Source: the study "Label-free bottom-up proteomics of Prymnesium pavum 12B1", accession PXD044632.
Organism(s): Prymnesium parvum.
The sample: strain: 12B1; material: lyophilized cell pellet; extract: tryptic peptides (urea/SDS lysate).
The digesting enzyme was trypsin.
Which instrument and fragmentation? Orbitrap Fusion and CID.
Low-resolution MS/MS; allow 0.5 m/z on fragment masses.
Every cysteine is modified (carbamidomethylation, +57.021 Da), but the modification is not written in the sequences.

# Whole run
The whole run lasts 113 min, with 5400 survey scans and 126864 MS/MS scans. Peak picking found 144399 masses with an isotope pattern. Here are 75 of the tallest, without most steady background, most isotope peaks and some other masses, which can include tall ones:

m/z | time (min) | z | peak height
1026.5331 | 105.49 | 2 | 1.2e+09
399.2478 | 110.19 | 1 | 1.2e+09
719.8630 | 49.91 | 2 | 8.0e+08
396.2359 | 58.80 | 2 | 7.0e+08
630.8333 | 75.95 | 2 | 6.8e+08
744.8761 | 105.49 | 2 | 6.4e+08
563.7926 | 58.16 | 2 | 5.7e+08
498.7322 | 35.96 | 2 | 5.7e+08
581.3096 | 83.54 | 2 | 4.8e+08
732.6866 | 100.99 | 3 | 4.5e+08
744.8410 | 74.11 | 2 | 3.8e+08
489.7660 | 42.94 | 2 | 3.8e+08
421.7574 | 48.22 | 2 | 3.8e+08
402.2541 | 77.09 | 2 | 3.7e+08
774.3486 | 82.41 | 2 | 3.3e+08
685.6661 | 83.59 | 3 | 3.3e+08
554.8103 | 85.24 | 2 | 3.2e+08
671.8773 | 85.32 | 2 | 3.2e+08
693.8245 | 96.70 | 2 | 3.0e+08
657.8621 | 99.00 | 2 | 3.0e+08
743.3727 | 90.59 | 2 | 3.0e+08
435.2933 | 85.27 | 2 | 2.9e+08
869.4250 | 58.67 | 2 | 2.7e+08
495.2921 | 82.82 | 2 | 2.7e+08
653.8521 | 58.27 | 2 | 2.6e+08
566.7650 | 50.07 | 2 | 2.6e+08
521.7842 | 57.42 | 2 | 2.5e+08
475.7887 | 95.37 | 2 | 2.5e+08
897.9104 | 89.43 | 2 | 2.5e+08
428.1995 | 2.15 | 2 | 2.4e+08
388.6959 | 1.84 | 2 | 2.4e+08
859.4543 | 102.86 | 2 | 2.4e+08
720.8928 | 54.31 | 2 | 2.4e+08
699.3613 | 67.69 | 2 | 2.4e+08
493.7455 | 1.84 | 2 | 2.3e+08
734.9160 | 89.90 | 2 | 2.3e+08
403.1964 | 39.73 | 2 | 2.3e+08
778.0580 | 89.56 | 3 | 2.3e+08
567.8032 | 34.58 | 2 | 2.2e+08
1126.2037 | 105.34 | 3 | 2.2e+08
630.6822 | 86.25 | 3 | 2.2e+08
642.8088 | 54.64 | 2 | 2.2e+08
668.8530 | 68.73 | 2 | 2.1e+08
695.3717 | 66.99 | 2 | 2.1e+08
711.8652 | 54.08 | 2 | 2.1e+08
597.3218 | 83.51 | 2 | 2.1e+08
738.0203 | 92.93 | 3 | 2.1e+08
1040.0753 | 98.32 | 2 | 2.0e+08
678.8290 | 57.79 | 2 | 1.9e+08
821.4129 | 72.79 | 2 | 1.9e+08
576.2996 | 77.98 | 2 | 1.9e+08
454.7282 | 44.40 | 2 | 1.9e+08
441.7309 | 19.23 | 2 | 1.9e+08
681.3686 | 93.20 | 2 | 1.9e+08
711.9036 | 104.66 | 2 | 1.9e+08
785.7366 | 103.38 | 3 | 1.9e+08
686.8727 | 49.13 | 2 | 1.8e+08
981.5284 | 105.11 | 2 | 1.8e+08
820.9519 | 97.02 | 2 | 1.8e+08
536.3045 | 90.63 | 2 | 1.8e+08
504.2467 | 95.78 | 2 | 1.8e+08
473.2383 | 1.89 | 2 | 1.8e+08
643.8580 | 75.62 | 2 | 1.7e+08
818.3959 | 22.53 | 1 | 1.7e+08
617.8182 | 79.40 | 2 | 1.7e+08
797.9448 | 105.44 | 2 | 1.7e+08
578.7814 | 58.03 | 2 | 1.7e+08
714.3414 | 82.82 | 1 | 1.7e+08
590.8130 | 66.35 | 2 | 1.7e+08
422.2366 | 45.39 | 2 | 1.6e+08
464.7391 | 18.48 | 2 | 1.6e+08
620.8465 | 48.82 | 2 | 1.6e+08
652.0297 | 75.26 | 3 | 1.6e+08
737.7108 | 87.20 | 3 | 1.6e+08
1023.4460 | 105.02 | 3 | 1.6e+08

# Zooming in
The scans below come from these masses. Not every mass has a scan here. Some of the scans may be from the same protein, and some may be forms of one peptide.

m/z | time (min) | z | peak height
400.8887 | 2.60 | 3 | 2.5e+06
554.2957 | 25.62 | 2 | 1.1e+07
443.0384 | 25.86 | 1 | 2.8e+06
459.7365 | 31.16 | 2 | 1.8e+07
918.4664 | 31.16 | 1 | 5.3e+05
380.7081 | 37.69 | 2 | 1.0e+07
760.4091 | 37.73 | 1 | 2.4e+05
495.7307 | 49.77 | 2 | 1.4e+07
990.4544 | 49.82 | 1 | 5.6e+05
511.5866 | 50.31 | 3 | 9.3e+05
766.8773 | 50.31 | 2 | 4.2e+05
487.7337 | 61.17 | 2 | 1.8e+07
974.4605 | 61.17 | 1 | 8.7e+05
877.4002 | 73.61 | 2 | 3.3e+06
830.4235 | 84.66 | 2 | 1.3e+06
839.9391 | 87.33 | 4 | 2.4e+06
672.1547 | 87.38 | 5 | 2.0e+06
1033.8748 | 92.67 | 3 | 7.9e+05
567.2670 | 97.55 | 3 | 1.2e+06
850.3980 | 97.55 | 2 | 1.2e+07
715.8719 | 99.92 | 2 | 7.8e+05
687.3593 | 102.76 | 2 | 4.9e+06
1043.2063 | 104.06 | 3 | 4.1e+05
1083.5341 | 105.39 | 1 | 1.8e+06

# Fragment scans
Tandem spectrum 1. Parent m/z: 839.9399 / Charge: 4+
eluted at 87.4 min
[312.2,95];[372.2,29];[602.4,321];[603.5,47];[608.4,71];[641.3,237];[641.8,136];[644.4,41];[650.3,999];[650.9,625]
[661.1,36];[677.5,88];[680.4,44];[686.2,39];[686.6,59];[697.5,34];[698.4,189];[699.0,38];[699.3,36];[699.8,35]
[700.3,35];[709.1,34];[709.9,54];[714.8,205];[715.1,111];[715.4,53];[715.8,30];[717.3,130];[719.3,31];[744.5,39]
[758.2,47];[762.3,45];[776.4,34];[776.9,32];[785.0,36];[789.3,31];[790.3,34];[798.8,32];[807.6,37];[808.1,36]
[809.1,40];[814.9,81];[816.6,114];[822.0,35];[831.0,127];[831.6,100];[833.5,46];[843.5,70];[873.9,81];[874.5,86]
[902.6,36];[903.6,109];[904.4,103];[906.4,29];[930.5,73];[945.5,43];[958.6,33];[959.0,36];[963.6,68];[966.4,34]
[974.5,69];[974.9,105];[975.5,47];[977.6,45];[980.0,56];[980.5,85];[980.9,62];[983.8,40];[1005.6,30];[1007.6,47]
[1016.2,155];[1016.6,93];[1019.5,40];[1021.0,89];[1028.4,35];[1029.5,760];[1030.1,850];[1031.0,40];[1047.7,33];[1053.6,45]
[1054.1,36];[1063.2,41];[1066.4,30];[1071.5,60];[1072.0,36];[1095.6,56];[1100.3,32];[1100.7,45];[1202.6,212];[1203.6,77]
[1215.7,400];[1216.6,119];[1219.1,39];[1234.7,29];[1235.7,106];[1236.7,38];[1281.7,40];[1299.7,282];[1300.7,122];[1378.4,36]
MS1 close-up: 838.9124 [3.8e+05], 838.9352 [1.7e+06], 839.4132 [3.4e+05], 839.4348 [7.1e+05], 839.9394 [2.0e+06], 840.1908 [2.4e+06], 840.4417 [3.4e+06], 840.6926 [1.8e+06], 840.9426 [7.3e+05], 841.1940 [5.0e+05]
Candidates:
#1 TPLPDQVVIHDPKEELFVPPTTSVDPTKEK 99%
Assignments: 312.2 is b3+, 602.4 is y5+, 603.5 is y5+ M+1, 650.3 is y12++, 714.8 is y19+++, 717.3 is y6+, 816.6 is y7+, 833.5 is b8-NH3+, 903.6 is y8+, 963.6 is b9+, 980.5 is b17++, 1016.2 is y27+++, 1029.5 is b18++, 1100.7 is b10+, 1202.6 is y11+, 1203.6 is y11+ M+1, 1215.7 is b11+, 1216.6 is b11+ M+1, 1281.7 is y12-H2O+, 1299.7 is y12+, 1300.7 is y12+ M+1, 1378.4 is b25++

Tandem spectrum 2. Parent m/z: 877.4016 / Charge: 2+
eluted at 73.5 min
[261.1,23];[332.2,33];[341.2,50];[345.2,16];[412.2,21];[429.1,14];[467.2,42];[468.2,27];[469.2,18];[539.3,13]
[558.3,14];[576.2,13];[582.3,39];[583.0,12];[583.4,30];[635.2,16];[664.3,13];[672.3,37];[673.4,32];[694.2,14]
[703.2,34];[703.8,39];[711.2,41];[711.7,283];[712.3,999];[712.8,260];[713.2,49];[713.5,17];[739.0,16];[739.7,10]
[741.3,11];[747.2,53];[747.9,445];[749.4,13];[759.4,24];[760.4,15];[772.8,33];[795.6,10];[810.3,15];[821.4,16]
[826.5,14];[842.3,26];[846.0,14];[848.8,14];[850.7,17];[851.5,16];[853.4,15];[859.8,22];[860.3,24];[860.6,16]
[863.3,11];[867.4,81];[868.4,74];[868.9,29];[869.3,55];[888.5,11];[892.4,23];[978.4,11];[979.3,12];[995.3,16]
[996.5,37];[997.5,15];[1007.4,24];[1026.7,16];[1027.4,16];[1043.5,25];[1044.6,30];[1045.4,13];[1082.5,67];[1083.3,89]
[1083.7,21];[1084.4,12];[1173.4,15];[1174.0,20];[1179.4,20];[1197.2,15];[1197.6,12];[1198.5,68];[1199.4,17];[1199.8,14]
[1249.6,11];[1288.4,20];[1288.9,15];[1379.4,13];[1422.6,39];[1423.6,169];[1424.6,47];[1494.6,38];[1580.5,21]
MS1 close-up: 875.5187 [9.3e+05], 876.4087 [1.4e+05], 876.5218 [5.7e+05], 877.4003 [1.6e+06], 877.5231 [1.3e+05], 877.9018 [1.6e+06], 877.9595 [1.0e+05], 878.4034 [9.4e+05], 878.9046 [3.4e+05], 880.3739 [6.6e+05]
Candidates:
#1 LFAPQDSQGVEDYER 99%
Assignments: 261.1 is b2+, 332.2 is b3+, 412.2 is b4-NH3+, 467.2 is y3+, 582.3 is y4+, 672.3 is b6+, 711.2 is y5+, 712.3 is y12++, 747.2 is y13++, 759.4 is b7+, 760.4 is b7+ M+1, 867.4 is y7+, 1043.5 is b10+, 1082.5 is y9+, 1179.4 is y10-H2O+

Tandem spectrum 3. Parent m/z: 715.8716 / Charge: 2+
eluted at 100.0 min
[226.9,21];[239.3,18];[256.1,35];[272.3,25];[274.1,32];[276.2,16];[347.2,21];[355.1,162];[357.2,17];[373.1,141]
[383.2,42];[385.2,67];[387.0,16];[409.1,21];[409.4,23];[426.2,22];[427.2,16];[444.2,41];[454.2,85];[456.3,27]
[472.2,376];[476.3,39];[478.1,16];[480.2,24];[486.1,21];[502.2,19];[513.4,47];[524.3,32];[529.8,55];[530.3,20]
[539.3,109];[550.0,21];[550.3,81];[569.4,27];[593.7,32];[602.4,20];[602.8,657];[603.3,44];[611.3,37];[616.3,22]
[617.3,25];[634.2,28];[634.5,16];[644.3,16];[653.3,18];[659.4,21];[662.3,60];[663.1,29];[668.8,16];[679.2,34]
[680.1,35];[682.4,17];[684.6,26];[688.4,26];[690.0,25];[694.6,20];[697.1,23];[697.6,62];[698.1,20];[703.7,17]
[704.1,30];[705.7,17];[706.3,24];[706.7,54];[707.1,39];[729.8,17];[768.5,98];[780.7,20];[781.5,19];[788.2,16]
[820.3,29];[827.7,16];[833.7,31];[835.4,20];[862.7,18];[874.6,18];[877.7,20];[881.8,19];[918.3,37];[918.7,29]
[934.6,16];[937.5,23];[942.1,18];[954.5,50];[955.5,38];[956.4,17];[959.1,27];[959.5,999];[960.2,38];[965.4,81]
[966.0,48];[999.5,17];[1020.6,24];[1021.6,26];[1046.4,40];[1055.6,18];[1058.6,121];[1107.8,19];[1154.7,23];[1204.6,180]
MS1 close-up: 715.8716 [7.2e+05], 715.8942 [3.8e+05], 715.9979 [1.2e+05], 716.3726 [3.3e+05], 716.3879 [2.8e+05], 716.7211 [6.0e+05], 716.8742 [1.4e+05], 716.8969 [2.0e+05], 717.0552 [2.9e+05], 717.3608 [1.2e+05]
Candidates:
#1 DASVVPWYQPLR 99%
Assignments: 256.1 is b3-H2O+, 274.1 is b3+, 355.1 is b4-H2O+, 373.1 is b4+, 385.2 is y3+, 444.2 is a5+, 454.2 is b5-H2O+, 472.2 is b5+, 513.4 is y4+, 529.8 is y8++, 569.4 is b6+, 659.4 is y5-NH3+, 959.5 is y7+, 1046.4 is b9+, 1058.6 is y8+

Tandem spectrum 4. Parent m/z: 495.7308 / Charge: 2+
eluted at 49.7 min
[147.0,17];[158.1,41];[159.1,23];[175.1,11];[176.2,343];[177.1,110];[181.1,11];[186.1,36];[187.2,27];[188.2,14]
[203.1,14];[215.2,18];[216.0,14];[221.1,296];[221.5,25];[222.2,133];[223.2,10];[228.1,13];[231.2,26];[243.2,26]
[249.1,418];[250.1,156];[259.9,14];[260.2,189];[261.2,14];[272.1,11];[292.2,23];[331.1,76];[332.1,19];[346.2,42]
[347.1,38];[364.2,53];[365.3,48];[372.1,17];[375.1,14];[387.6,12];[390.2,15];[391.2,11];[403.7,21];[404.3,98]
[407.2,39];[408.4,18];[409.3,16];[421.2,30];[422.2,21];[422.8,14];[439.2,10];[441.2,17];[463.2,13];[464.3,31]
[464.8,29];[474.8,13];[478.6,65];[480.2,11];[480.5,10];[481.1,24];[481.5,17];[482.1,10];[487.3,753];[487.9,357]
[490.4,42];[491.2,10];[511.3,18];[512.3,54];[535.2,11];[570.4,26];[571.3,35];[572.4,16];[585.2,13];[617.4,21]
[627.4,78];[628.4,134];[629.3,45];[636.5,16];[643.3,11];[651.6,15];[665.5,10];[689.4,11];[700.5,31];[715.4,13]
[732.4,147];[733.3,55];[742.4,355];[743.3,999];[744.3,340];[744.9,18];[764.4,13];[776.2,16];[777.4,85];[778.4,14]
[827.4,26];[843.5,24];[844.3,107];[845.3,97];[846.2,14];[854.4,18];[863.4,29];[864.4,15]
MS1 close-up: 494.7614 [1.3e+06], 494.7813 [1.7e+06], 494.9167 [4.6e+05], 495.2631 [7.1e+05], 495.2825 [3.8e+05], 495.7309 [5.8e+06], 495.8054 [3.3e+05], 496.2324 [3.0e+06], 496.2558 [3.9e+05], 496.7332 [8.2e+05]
Candidates:
#1 FTDGYM(+15.99)IK 99%
Assignments: 221.1 is a2+, 231.2 is b2-H2O+, 243.2 is y2-NH3+, 249.1 is b2+, 260.2 is y2+, 346.2 is b3-H2O+, 364.2 is b3+, 407.2 is y3+, 421.2 is b4+, 570.4 is y4+, 627.4 is y5+, 742.4 is y6+, 843.5 is y7+, 844.3 is b7+

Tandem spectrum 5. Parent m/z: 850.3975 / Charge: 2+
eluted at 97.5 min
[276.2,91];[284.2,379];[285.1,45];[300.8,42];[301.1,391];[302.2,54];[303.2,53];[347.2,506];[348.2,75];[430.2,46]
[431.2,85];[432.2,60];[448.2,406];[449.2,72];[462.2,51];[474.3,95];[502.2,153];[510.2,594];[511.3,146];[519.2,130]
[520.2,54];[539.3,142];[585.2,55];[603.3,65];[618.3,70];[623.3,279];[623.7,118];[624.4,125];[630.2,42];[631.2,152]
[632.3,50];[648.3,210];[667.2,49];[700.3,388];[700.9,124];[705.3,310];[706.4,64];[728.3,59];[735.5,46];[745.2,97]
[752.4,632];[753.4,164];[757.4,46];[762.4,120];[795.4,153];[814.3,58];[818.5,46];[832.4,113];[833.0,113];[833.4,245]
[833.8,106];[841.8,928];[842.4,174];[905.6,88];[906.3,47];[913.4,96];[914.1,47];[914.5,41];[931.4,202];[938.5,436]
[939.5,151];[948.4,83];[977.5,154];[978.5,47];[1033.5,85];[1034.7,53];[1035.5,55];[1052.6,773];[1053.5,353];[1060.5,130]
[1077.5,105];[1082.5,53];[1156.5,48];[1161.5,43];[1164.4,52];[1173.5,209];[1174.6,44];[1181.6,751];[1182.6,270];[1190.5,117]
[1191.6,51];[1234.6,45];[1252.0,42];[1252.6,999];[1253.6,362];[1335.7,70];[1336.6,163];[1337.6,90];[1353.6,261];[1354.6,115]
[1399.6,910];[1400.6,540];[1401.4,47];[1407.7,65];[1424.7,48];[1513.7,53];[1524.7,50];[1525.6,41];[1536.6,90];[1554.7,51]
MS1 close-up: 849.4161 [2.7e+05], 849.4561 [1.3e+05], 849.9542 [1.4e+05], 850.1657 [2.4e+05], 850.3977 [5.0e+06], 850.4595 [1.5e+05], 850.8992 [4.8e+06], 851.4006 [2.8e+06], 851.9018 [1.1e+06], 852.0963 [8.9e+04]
Candidates:
#1 WNFAENSVELYAEK 99%
Assignments: 276.2 is y2+, 284.2 is b2-NH3+, 301.1 is b2+, 347.2 is y3+, 430.2 is b3-H2O+, 431.2 is b3-NH3+, 448.2 is b3+, 449.2 is b3+ M+1, 502.2 is b4-NH3+, 510.2 is y4+, 511.3 is y4+ M+1, 519.2 is b4+, 520.2 is b4+ M+1, 623.3 is y5+, 631.2 is b5-NH3+, 632.3 is b5-NH3+ M+1, 648.3 is b5+, 700.3 is y12++, 745.2 is b6-NH3+, 752.4 is y6+, 753.4 is y6+ M+1, 757.4 is y13++, 762.4 is b6+, 832.4 is b7-NH3+, 833.4 is y7-H2O+, 841.8 is p-H2O++, 931.4 is b8-NH3+, 938.5 is y8+, 939.5 is y8+ M+1, 948.4 is b8+, 1035.5 is y9-NH3+, 1052.6 is y9+, 1053.5 is y9+ M+1, 1060.5 is b9-NH3+, 1077.5 is b9+, 1173.5 is b10-NH3+, 1174.6 is b10-NH3+ M+1, 1181.6 is y10+, 1182.6 is y10+ M+1, 1190.5 is b10+, 1191.6 is b10+ M+1, 1234.6 is y11-H2O+, 1252.6 is y11+, 1253.6 is y11+ M+1, 1335.7 is b11-H2O+, 1336.6 is b11-NH3+, 1337.6 is b11-NH3+ M+1, 1353.6 is b11+, 1354.6 is b11+ M+1, 1399.6 is y12+, 1400.6 is y12+ M+1, 1407.7 is b12-NH3+, 1424.7 is b12+, 1513.7 is y13+, 1536.6 is b13-NH3+

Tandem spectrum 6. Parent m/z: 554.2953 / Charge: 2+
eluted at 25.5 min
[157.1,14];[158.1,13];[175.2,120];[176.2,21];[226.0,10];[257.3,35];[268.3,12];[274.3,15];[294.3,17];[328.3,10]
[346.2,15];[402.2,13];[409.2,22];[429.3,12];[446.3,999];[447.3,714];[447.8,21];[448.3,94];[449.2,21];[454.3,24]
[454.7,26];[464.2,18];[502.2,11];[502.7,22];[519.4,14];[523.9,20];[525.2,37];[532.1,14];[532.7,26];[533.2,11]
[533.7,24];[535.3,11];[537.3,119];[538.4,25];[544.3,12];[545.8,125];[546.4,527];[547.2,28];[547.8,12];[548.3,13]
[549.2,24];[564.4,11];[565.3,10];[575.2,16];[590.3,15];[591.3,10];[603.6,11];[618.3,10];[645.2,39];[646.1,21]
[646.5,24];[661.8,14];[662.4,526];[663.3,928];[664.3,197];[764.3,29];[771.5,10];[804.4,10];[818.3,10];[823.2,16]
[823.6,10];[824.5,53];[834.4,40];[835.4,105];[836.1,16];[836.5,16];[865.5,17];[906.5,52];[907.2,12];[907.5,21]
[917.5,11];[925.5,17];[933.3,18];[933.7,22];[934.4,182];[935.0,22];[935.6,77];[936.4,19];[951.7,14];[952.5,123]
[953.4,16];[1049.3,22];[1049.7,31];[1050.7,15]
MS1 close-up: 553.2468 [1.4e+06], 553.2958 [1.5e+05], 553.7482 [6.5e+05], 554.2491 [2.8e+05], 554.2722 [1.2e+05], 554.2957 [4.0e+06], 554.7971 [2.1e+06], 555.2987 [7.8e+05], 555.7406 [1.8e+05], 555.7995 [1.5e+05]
Candidates:
#1 RQYVDTAVR 99%
Assignments: 175.2 is y1+, 446.3 is y4+, 448.3 is b3+, 449.2 is b3+ M+1, 662.4 is b5+, 834.4 is b7+, 934.4 is y8-NH3+

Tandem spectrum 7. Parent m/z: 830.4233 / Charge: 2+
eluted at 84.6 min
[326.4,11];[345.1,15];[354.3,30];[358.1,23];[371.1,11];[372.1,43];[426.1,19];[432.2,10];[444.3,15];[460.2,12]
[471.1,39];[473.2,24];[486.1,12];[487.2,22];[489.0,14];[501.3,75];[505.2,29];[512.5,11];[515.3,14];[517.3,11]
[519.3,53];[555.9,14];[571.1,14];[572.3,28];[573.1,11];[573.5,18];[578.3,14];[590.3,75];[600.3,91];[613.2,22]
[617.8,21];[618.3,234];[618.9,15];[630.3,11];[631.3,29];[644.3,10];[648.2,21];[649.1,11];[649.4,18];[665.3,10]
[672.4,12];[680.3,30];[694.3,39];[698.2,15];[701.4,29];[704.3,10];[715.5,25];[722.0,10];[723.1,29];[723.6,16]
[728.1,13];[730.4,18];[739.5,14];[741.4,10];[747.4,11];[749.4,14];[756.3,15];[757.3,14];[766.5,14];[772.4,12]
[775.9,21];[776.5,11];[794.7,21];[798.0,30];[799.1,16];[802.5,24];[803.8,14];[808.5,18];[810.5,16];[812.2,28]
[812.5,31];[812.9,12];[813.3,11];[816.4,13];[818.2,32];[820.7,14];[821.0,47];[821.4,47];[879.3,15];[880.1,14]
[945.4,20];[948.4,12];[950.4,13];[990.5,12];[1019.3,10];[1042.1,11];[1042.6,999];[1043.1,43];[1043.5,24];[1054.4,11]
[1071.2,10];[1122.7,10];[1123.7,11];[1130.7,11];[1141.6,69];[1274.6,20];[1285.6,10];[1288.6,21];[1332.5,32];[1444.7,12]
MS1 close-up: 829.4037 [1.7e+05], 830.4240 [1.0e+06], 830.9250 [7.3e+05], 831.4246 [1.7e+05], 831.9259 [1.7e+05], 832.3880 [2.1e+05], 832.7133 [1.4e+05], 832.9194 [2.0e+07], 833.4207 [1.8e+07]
Candidates:
#1 EELFVPPTTSVDPTK 99%
Assignments: 354.3 is b3-H2O+, 372.1 is b3+, 473.2 is y9++, 501.3 is b4-H2O+, 519.3 is b4+, 590.3 is a5+, 600.3 is b5-H2O+, 618.3 is b5+, 701.4 is y13++, 715.5 is b6+, 812.5 is b7+, 1042.6 is y10+, 1141.6 is y11+, 1288.6 is y12+

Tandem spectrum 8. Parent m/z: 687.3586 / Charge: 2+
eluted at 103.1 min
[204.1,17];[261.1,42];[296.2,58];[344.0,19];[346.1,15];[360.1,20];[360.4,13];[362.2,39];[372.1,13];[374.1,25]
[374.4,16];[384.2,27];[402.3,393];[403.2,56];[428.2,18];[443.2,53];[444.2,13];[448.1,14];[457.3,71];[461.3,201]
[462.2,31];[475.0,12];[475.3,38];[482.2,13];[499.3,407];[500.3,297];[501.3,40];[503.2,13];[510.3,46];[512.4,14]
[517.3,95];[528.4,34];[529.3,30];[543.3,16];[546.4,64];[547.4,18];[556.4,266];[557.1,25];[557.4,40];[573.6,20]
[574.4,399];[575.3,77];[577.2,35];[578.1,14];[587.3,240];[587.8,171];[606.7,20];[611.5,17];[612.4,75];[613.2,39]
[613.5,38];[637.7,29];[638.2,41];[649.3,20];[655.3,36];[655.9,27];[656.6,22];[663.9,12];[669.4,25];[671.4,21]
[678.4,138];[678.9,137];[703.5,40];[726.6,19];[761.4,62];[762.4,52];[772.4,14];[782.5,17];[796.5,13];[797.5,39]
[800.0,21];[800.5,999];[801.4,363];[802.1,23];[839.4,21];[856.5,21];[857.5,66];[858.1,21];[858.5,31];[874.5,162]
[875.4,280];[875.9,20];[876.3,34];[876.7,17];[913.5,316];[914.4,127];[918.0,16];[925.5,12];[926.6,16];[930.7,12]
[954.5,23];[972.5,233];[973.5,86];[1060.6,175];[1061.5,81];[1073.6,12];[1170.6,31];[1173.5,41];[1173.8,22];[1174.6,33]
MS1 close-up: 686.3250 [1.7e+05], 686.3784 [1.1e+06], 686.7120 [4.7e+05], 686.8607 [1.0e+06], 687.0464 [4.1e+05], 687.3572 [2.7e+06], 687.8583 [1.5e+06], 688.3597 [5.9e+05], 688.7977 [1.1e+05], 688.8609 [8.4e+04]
Candidates:
#1 VTIM(+15.99)LPWDPTGK 99%
Assignments: 296.2 is b3-H2O+, 384.2 is y4-H2O+, 402.3 is y4+, 403.2 is y4+ M+1, 443.2 is b4-H2O+, 444.2 is b4-H2O+ M+1, 457.3 is y8++, 461.3 is b4+, 462.2 is b4+ M+1, 499.3 is y5-H2O+, 517.3 is y5+, 546.4 is a5+, 556.4 is b5-H2O+, 574.4 is b5+, 575.3 is b5+ M+1, 587.3 is y10++, 671.4 is b6+, 678.4 is p-H2O++, 703.5 is y6+, 800.5 is y7+, 801.4 is y7+ M+1, 857.5 is b7+, 913.5 is y8+, 914.4 is y8+ M+1, 954.5 is b8-H2O+, 972.5 is b8+, 973.5 is b8+ M+1, 1060.6 is y9+, 1061.5 is y9+ M+1, 1170.6 is b10+

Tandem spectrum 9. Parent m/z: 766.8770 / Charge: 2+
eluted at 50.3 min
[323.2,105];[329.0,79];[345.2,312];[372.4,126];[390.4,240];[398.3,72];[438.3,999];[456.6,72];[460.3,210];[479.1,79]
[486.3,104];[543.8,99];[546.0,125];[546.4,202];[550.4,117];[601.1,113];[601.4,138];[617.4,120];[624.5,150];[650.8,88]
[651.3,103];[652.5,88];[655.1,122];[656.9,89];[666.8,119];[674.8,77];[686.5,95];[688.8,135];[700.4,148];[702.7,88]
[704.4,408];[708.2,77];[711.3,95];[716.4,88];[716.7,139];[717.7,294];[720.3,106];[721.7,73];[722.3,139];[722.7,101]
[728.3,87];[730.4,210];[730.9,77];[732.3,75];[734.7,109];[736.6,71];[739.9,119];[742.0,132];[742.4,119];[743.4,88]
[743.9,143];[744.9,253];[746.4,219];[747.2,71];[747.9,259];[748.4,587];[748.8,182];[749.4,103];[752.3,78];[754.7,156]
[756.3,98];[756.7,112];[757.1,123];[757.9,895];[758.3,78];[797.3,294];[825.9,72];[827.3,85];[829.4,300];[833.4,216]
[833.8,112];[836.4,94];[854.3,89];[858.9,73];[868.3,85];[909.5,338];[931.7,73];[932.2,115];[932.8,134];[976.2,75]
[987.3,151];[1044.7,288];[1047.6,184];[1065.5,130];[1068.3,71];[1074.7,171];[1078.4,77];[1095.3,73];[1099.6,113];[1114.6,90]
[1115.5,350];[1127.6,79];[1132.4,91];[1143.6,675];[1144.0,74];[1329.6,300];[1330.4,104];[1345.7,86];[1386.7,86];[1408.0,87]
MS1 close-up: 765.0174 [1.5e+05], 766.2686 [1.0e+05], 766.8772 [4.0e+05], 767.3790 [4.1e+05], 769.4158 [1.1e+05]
Candidates:
#1 TLRDDVESAGVGEGK 99%
Assignments: 390.4 is y4+, 486.3 is b4+, 546.4 is y6+, 601.4 is b5+, 617.4 is y7+, 700.4 is b6+, 704.4 is y8+, 716.4 is y14++, 757.9 is p-H2O++, 829.4 is b7+, 833.4 is y9+, 1044.7 is b10+, 1047.6 is y11+, 1143.6 is b11+, 1329.6 is b13+, 1330.4 is b13+ M+1, 1386.7 is b14+

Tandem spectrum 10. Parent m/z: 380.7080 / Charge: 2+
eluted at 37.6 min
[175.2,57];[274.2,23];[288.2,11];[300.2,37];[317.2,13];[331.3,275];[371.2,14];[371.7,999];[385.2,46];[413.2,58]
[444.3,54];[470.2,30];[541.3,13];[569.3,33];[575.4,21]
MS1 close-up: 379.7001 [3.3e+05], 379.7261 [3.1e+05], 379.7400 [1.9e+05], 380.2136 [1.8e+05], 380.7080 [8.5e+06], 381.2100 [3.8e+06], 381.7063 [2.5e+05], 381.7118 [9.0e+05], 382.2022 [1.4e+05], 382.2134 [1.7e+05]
Candidates:
#1 QGMLGVR 99%
Assignments: 175.2 is y1+, 274.2 is y2+, 300.2 is b3-NH3+, 317.2 is b3+, 331.3 is y3+, 371.7 is p-H2O++, 413.2 is b4-NH3+, 444.3 is y4+, 470.2 is b5-NH3+, 569.3 is b6-NH3+, 575.4 is y5+

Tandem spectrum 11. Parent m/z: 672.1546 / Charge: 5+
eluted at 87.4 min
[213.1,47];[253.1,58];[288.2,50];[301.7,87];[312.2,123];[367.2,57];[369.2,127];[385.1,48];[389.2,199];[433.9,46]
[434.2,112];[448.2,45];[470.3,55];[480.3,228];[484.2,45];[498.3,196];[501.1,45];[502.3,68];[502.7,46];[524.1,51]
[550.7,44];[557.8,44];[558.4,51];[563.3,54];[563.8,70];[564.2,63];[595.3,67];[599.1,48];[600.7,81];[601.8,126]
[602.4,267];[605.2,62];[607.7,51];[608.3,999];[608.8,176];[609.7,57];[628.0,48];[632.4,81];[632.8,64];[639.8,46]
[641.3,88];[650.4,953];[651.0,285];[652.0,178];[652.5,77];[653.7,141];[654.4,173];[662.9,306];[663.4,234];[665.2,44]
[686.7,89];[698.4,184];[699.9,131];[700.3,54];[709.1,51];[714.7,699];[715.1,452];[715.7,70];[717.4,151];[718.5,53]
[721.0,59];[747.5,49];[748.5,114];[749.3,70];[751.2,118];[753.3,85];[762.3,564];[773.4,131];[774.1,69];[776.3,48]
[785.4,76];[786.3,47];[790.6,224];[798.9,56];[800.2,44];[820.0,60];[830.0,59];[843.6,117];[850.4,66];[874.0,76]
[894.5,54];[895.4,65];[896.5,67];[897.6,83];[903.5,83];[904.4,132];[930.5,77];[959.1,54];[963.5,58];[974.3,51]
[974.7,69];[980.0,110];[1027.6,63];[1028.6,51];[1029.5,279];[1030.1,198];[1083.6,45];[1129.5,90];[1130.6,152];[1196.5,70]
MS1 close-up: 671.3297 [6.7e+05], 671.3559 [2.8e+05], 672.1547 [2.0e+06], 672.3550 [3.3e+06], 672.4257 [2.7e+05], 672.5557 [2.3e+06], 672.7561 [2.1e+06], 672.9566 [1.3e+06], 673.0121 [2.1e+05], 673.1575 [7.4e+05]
Same neutral mass as scan 1, in a different charge state and at about the same time. Shared peaks include that scan's b3+, b9+, b18++, y5+, y6+, y8+, y12++ and y19+++.
Candidates:
#1 TPLPDQVVIHDPKEELFVPPTTSVDPTKEK 99%
Assignments: 301.7 is y5++, 312.2 is b3+, 601.8 is y11++, 602.4 is y5+, 608.3 is b11++, 650.4 is y12++, 652.5 is b6+, 699.9 is y13++, 714.7 is y19+++, 717.4 is y6+, 718.5 is y6+ M+1, 751.2 is b7+, 753.3 is y20+++, 773.4 is y14++, 830.0 is y15++, 850.4 is b8+, 894.5 is y16++, 897.6 is b16-H2O++, 903.5 is y8+, 959.1 is y17++, 963.5 is b9+, 980.0 is b17++, 1029.5 is b18++, 1083.6 is b10-NH3+, 1129.5 is y20++

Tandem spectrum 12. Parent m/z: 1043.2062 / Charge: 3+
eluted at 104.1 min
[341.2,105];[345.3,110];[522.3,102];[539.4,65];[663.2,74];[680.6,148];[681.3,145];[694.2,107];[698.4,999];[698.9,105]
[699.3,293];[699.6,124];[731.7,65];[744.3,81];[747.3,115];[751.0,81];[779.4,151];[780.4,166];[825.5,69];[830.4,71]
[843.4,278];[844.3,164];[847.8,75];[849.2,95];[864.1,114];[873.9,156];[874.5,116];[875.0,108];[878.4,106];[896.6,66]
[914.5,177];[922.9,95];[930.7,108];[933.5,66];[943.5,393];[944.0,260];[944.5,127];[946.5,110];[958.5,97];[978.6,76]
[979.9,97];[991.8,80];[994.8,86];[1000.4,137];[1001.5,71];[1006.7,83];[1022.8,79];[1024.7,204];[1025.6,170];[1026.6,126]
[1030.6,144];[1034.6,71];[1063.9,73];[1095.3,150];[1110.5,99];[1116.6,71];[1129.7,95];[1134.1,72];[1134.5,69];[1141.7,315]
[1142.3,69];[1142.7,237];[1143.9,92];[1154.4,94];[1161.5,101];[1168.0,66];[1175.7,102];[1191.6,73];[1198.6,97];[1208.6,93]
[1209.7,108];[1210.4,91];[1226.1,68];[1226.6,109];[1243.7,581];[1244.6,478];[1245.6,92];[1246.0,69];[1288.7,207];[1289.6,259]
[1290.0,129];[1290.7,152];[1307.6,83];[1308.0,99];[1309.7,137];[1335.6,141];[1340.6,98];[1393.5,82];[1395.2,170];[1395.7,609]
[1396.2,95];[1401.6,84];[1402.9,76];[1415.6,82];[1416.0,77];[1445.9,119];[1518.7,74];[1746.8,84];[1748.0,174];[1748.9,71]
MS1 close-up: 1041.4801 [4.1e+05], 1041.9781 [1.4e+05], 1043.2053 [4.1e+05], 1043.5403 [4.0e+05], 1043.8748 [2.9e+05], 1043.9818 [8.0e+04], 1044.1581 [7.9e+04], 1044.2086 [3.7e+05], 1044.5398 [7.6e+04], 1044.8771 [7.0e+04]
Candidates:
#1 (+27.99)-TPLPDQVVIHDPKEELFVPPTTSVDPTK 85%
Assignments: 345.3 is y3+, 680.6 is b6+, 747.3 is y7+, 751.0 is y20+++, 779.4 is b7+, 864.1 is b15++, 878.4 is b8+, 1000.4 is y18++ or y27+++, 1024.7 is y10-H2O+, 1034.6 is b18-H2O++, 1116.6 is y20-H2O++, 1141.7 is y11+, 1191.6 is b21++, 1226.6 is b11-NH3+, 1243.7 is b11+, 1244.6 is b11+ M+1, 1288.7 is y12+, 1340.6 is b12+, 1395.2 is y25++

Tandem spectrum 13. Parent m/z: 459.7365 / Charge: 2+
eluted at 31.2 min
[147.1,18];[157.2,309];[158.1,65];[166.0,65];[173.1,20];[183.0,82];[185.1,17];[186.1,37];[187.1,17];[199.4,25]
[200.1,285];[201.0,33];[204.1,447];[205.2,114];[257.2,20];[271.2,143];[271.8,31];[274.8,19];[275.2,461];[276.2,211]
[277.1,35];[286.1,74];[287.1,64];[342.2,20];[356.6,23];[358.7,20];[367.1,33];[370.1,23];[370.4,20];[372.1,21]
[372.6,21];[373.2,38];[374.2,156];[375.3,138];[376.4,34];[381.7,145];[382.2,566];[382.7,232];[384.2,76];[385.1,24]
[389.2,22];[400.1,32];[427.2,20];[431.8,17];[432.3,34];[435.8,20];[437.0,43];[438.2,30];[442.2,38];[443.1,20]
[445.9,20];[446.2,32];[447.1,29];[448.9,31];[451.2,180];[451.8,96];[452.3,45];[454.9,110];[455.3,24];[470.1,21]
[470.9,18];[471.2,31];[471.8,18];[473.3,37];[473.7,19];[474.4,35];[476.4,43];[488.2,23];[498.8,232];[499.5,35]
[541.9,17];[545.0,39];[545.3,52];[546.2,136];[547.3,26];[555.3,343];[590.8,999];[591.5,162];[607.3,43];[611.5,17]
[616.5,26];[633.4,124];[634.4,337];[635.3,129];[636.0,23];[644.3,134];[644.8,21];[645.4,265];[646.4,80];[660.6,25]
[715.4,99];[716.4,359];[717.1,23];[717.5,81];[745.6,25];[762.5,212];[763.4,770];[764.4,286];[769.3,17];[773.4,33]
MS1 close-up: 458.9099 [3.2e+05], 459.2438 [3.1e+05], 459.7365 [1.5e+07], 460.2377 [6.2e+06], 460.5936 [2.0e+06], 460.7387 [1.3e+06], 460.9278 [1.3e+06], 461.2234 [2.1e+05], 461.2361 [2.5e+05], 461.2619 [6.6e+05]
Candidates:
#1 GVECVVAGK 99%
Assignments: 147.1 is y1+, 157.2 is b2+, 204.1 is y2+, 275.2 is y3+, 286.1 is b3+, 374.2 is y4+, 382.2 is y7++, 446.2 is b4+, 473.3 is y5+, 545.3 is b5+, 633.4 is y6+, 644.3 is b6+, 715.4 is b7+, 762.5 is y7+

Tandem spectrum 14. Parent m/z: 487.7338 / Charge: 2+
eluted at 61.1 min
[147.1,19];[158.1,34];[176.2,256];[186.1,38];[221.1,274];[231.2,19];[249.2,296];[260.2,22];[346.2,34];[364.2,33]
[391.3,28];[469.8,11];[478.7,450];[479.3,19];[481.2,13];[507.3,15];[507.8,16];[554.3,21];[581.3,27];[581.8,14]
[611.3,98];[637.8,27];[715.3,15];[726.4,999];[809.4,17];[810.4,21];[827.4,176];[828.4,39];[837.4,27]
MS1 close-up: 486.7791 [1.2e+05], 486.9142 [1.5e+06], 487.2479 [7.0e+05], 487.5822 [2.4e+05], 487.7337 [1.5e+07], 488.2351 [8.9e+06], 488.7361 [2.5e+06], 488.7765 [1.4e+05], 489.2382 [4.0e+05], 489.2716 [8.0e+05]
Compared with scan 4, this peptide measures about 15.99 Da lighter. The peaks in common include that scan's b2+, b3+ and y2+. Moved by the same mass: scan 4's b7+ to 828.4, y3+ to 391.3, y4+ to 554.3, y5+ to 611.3, y6+ to 726.4.
Candidates:
#1 FTDGYMIK 99%
Assignments: 147.1 is y1+, 221.1 is a2+, 231.2 is b2-H2O+, 249.2 is b2+, 260.2 is y2+, 346.2 is b3-H2O+, 364.2 is b3+, 391.3 is y3+, 478.7 is p-H2O++, 554.3 is y4+, 611.3 is y5+, 715.3 is b6+, 726.4 is y6+, 809.4 is y7-H2O+, 827.4 is y7+, 828.4 is b7+

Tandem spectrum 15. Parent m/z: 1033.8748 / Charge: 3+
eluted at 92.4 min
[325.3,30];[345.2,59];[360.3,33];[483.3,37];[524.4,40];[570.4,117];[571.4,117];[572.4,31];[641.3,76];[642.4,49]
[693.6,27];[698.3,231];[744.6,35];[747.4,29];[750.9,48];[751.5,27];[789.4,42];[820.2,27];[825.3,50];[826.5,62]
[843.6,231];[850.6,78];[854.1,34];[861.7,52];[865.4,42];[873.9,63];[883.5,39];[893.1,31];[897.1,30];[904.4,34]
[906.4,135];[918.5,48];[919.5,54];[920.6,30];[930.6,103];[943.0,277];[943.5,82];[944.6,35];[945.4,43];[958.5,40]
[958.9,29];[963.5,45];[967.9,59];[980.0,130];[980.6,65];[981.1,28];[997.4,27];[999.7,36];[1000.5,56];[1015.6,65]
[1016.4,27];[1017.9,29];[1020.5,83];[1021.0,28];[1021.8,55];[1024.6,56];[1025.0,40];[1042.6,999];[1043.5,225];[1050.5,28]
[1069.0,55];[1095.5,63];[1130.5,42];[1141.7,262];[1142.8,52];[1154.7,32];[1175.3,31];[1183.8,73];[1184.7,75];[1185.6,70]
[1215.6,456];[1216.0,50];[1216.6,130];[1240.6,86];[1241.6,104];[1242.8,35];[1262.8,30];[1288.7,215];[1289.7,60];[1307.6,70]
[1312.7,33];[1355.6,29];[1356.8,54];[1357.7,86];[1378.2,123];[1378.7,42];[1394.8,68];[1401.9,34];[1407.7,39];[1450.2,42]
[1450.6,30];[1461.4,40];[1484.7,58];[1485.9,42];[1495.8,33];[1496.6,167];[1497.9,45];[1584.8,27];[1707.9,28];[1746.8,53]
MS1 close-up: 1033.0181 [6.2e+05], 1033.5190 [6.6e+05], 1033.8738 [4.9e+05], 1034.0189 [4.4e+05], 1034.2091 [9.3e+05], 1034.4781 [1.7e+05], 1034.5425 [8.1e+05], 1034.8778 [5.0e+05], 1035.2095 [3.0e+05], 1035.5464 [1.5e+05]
Compared with scan 12, this peptide measures about 27.99 Da lighter. Recurring here: that scan's y3+, y7+, y11+, y12+ and y25++. Shifted by that mass: scan 12's b7+ to 751.5, b11+ to 1215.6, b12+ to 1312.7.
Candidates:
#1 TPLPDQVVIHDPKEELFVPPTTSVDPTK 99%
Assignments: 345.2 is y3+, 524.4 is b5+, 571.4 is y11++, 747.4 is y7+, 751.5 is b7+, 906.4 is b16++, 930.6 is y25+++, 943.0 is y17++, 980.0 is b17++, 1020.5 is b18-H2O++, 1024.6 is y10-H2O+, 1042.6 is y10+, 1043.5 is y10+ M+1, 1141.7 is y11+, 1142.8 is y11+ M+1, 1175.3 is y21++, 1215.6 is b11+, 1288.7 is y12+, 1289.7 is y12+ M+1, 1312.7 is b12+, 1378.2 is b25++, 1394.8 is y25++, 1401.9 is y13+

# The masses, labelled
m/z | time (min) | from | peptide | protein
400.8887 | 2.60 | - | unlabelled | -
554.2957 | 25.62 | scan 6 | RQYVDTAVR | 40S ribosomal protein S3 (A0AB34K8H5)
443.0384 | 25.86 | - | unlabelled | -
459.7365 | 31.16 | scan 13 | GVECVVAGK | 40S ribosomal protein S3 (A0AB34K8H5)
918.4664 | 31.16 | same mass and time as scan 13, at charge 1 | GVECVVAGK | 40S ribosomal protein S3 (A0AB34K8H5)
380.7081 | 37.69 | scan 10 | QGMLGVR | 40S ribosomal protein S3 (A0AB34K8H5)
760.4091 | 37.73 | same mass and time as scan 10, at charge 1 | QGMLGVR | 40S ribosomal protein S3 (A0AB34K8H5)
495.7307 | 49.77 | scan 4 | FTDGYM(+15.99)IK | 40S ribosomal protein S3 (A0AB34K8H5)
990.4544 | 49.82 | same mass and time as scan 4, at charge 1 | FTDGYM(+15.99)IK | 40S ribosomal protein S3 (A0AB34K8H5)
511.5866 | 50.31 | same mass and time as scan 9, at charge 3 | TLRDDVESAGVGEGK | SSD domain-containing protein (A0AB34K6L1)
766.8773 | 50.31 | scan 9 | TLRDDVESAGVGEGK | SSD domain-containing protein (A0AB34K6L1)
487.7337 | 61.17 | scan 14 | FTDGYMIK | 40S ribosomal protein S3 (A0AB34K8H5)
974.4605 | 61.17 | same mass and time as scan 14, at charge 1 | FTDGYMIK | 40S ribosomal protein S3 (A0AB34K8H5)
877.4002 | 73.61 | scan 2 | LFAPQDSQGVEDYER | SSD domain-containing protein (A0AB34K6L1)
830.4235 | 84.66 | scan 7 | EELFVPPTTSVDPTK | 40S ribosomal protein S3 (A0AB34K8H5)
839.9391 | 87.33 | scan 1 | TPLPDQVVIHDPKEELFVPPTTSVDPTKEK | 40S ribosomal protein S3 (A0AB34K8H5)
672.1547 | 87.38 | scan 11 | TPLPDQVVIHDPKEELFVPPTTSVDPTKEK | 40S ribosomal protein S3 (A0AB34K8H5)
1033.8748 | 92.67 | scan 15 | TPLPDQVVIHDPKEELFVPPTTSVDPTK | 40S ribosomal protein S3 (A0AB34K8H5)
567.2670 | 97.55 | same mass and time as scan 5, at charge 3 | WNFAENSVELYAEK | 40S ribosomal protein S3 (A0AB34K8H5)
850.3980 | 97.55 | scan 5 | WNFAENSVELYAEK | 40S ribosomal protein S3 (A0AB34K8H5)
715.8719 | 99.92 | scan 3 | DASVVPWYQPLR | SSD domain-containing protein (A0AB34K6L1)
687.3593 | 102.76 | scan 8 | VTIM(+15.99)LPWDPTGK | 40S ribosomal protein S3 (A0AB34K8H5)
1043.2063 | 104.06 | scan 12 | (+27.99)-TPLPDQVVIHDPKEELFVPPTTSVDPTK | 40S ribosomal protein S3 (A0AB34K8H5)
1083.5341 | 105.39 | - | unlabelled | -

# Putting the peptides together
- Scans 1, 4, 5, 6, 7, 8, 10, 11, 12, 13, 14 and 15: 9 peptides of 40S ribosomal protein S3 (AB1Y20_010291, A0AB34K8H5). These scans cover residues 77-90, 133-141, 152-159, 165-173, 179-197 and 202-231 of its 232 residues.
- Scans 2, 3 and 9: 3 peptides of SSD domain-containing protein (AB1Y20_009680, A0AB34K6L1). These scans cover residues 66-80, 614-625 and 781-795 of its 1035 residues.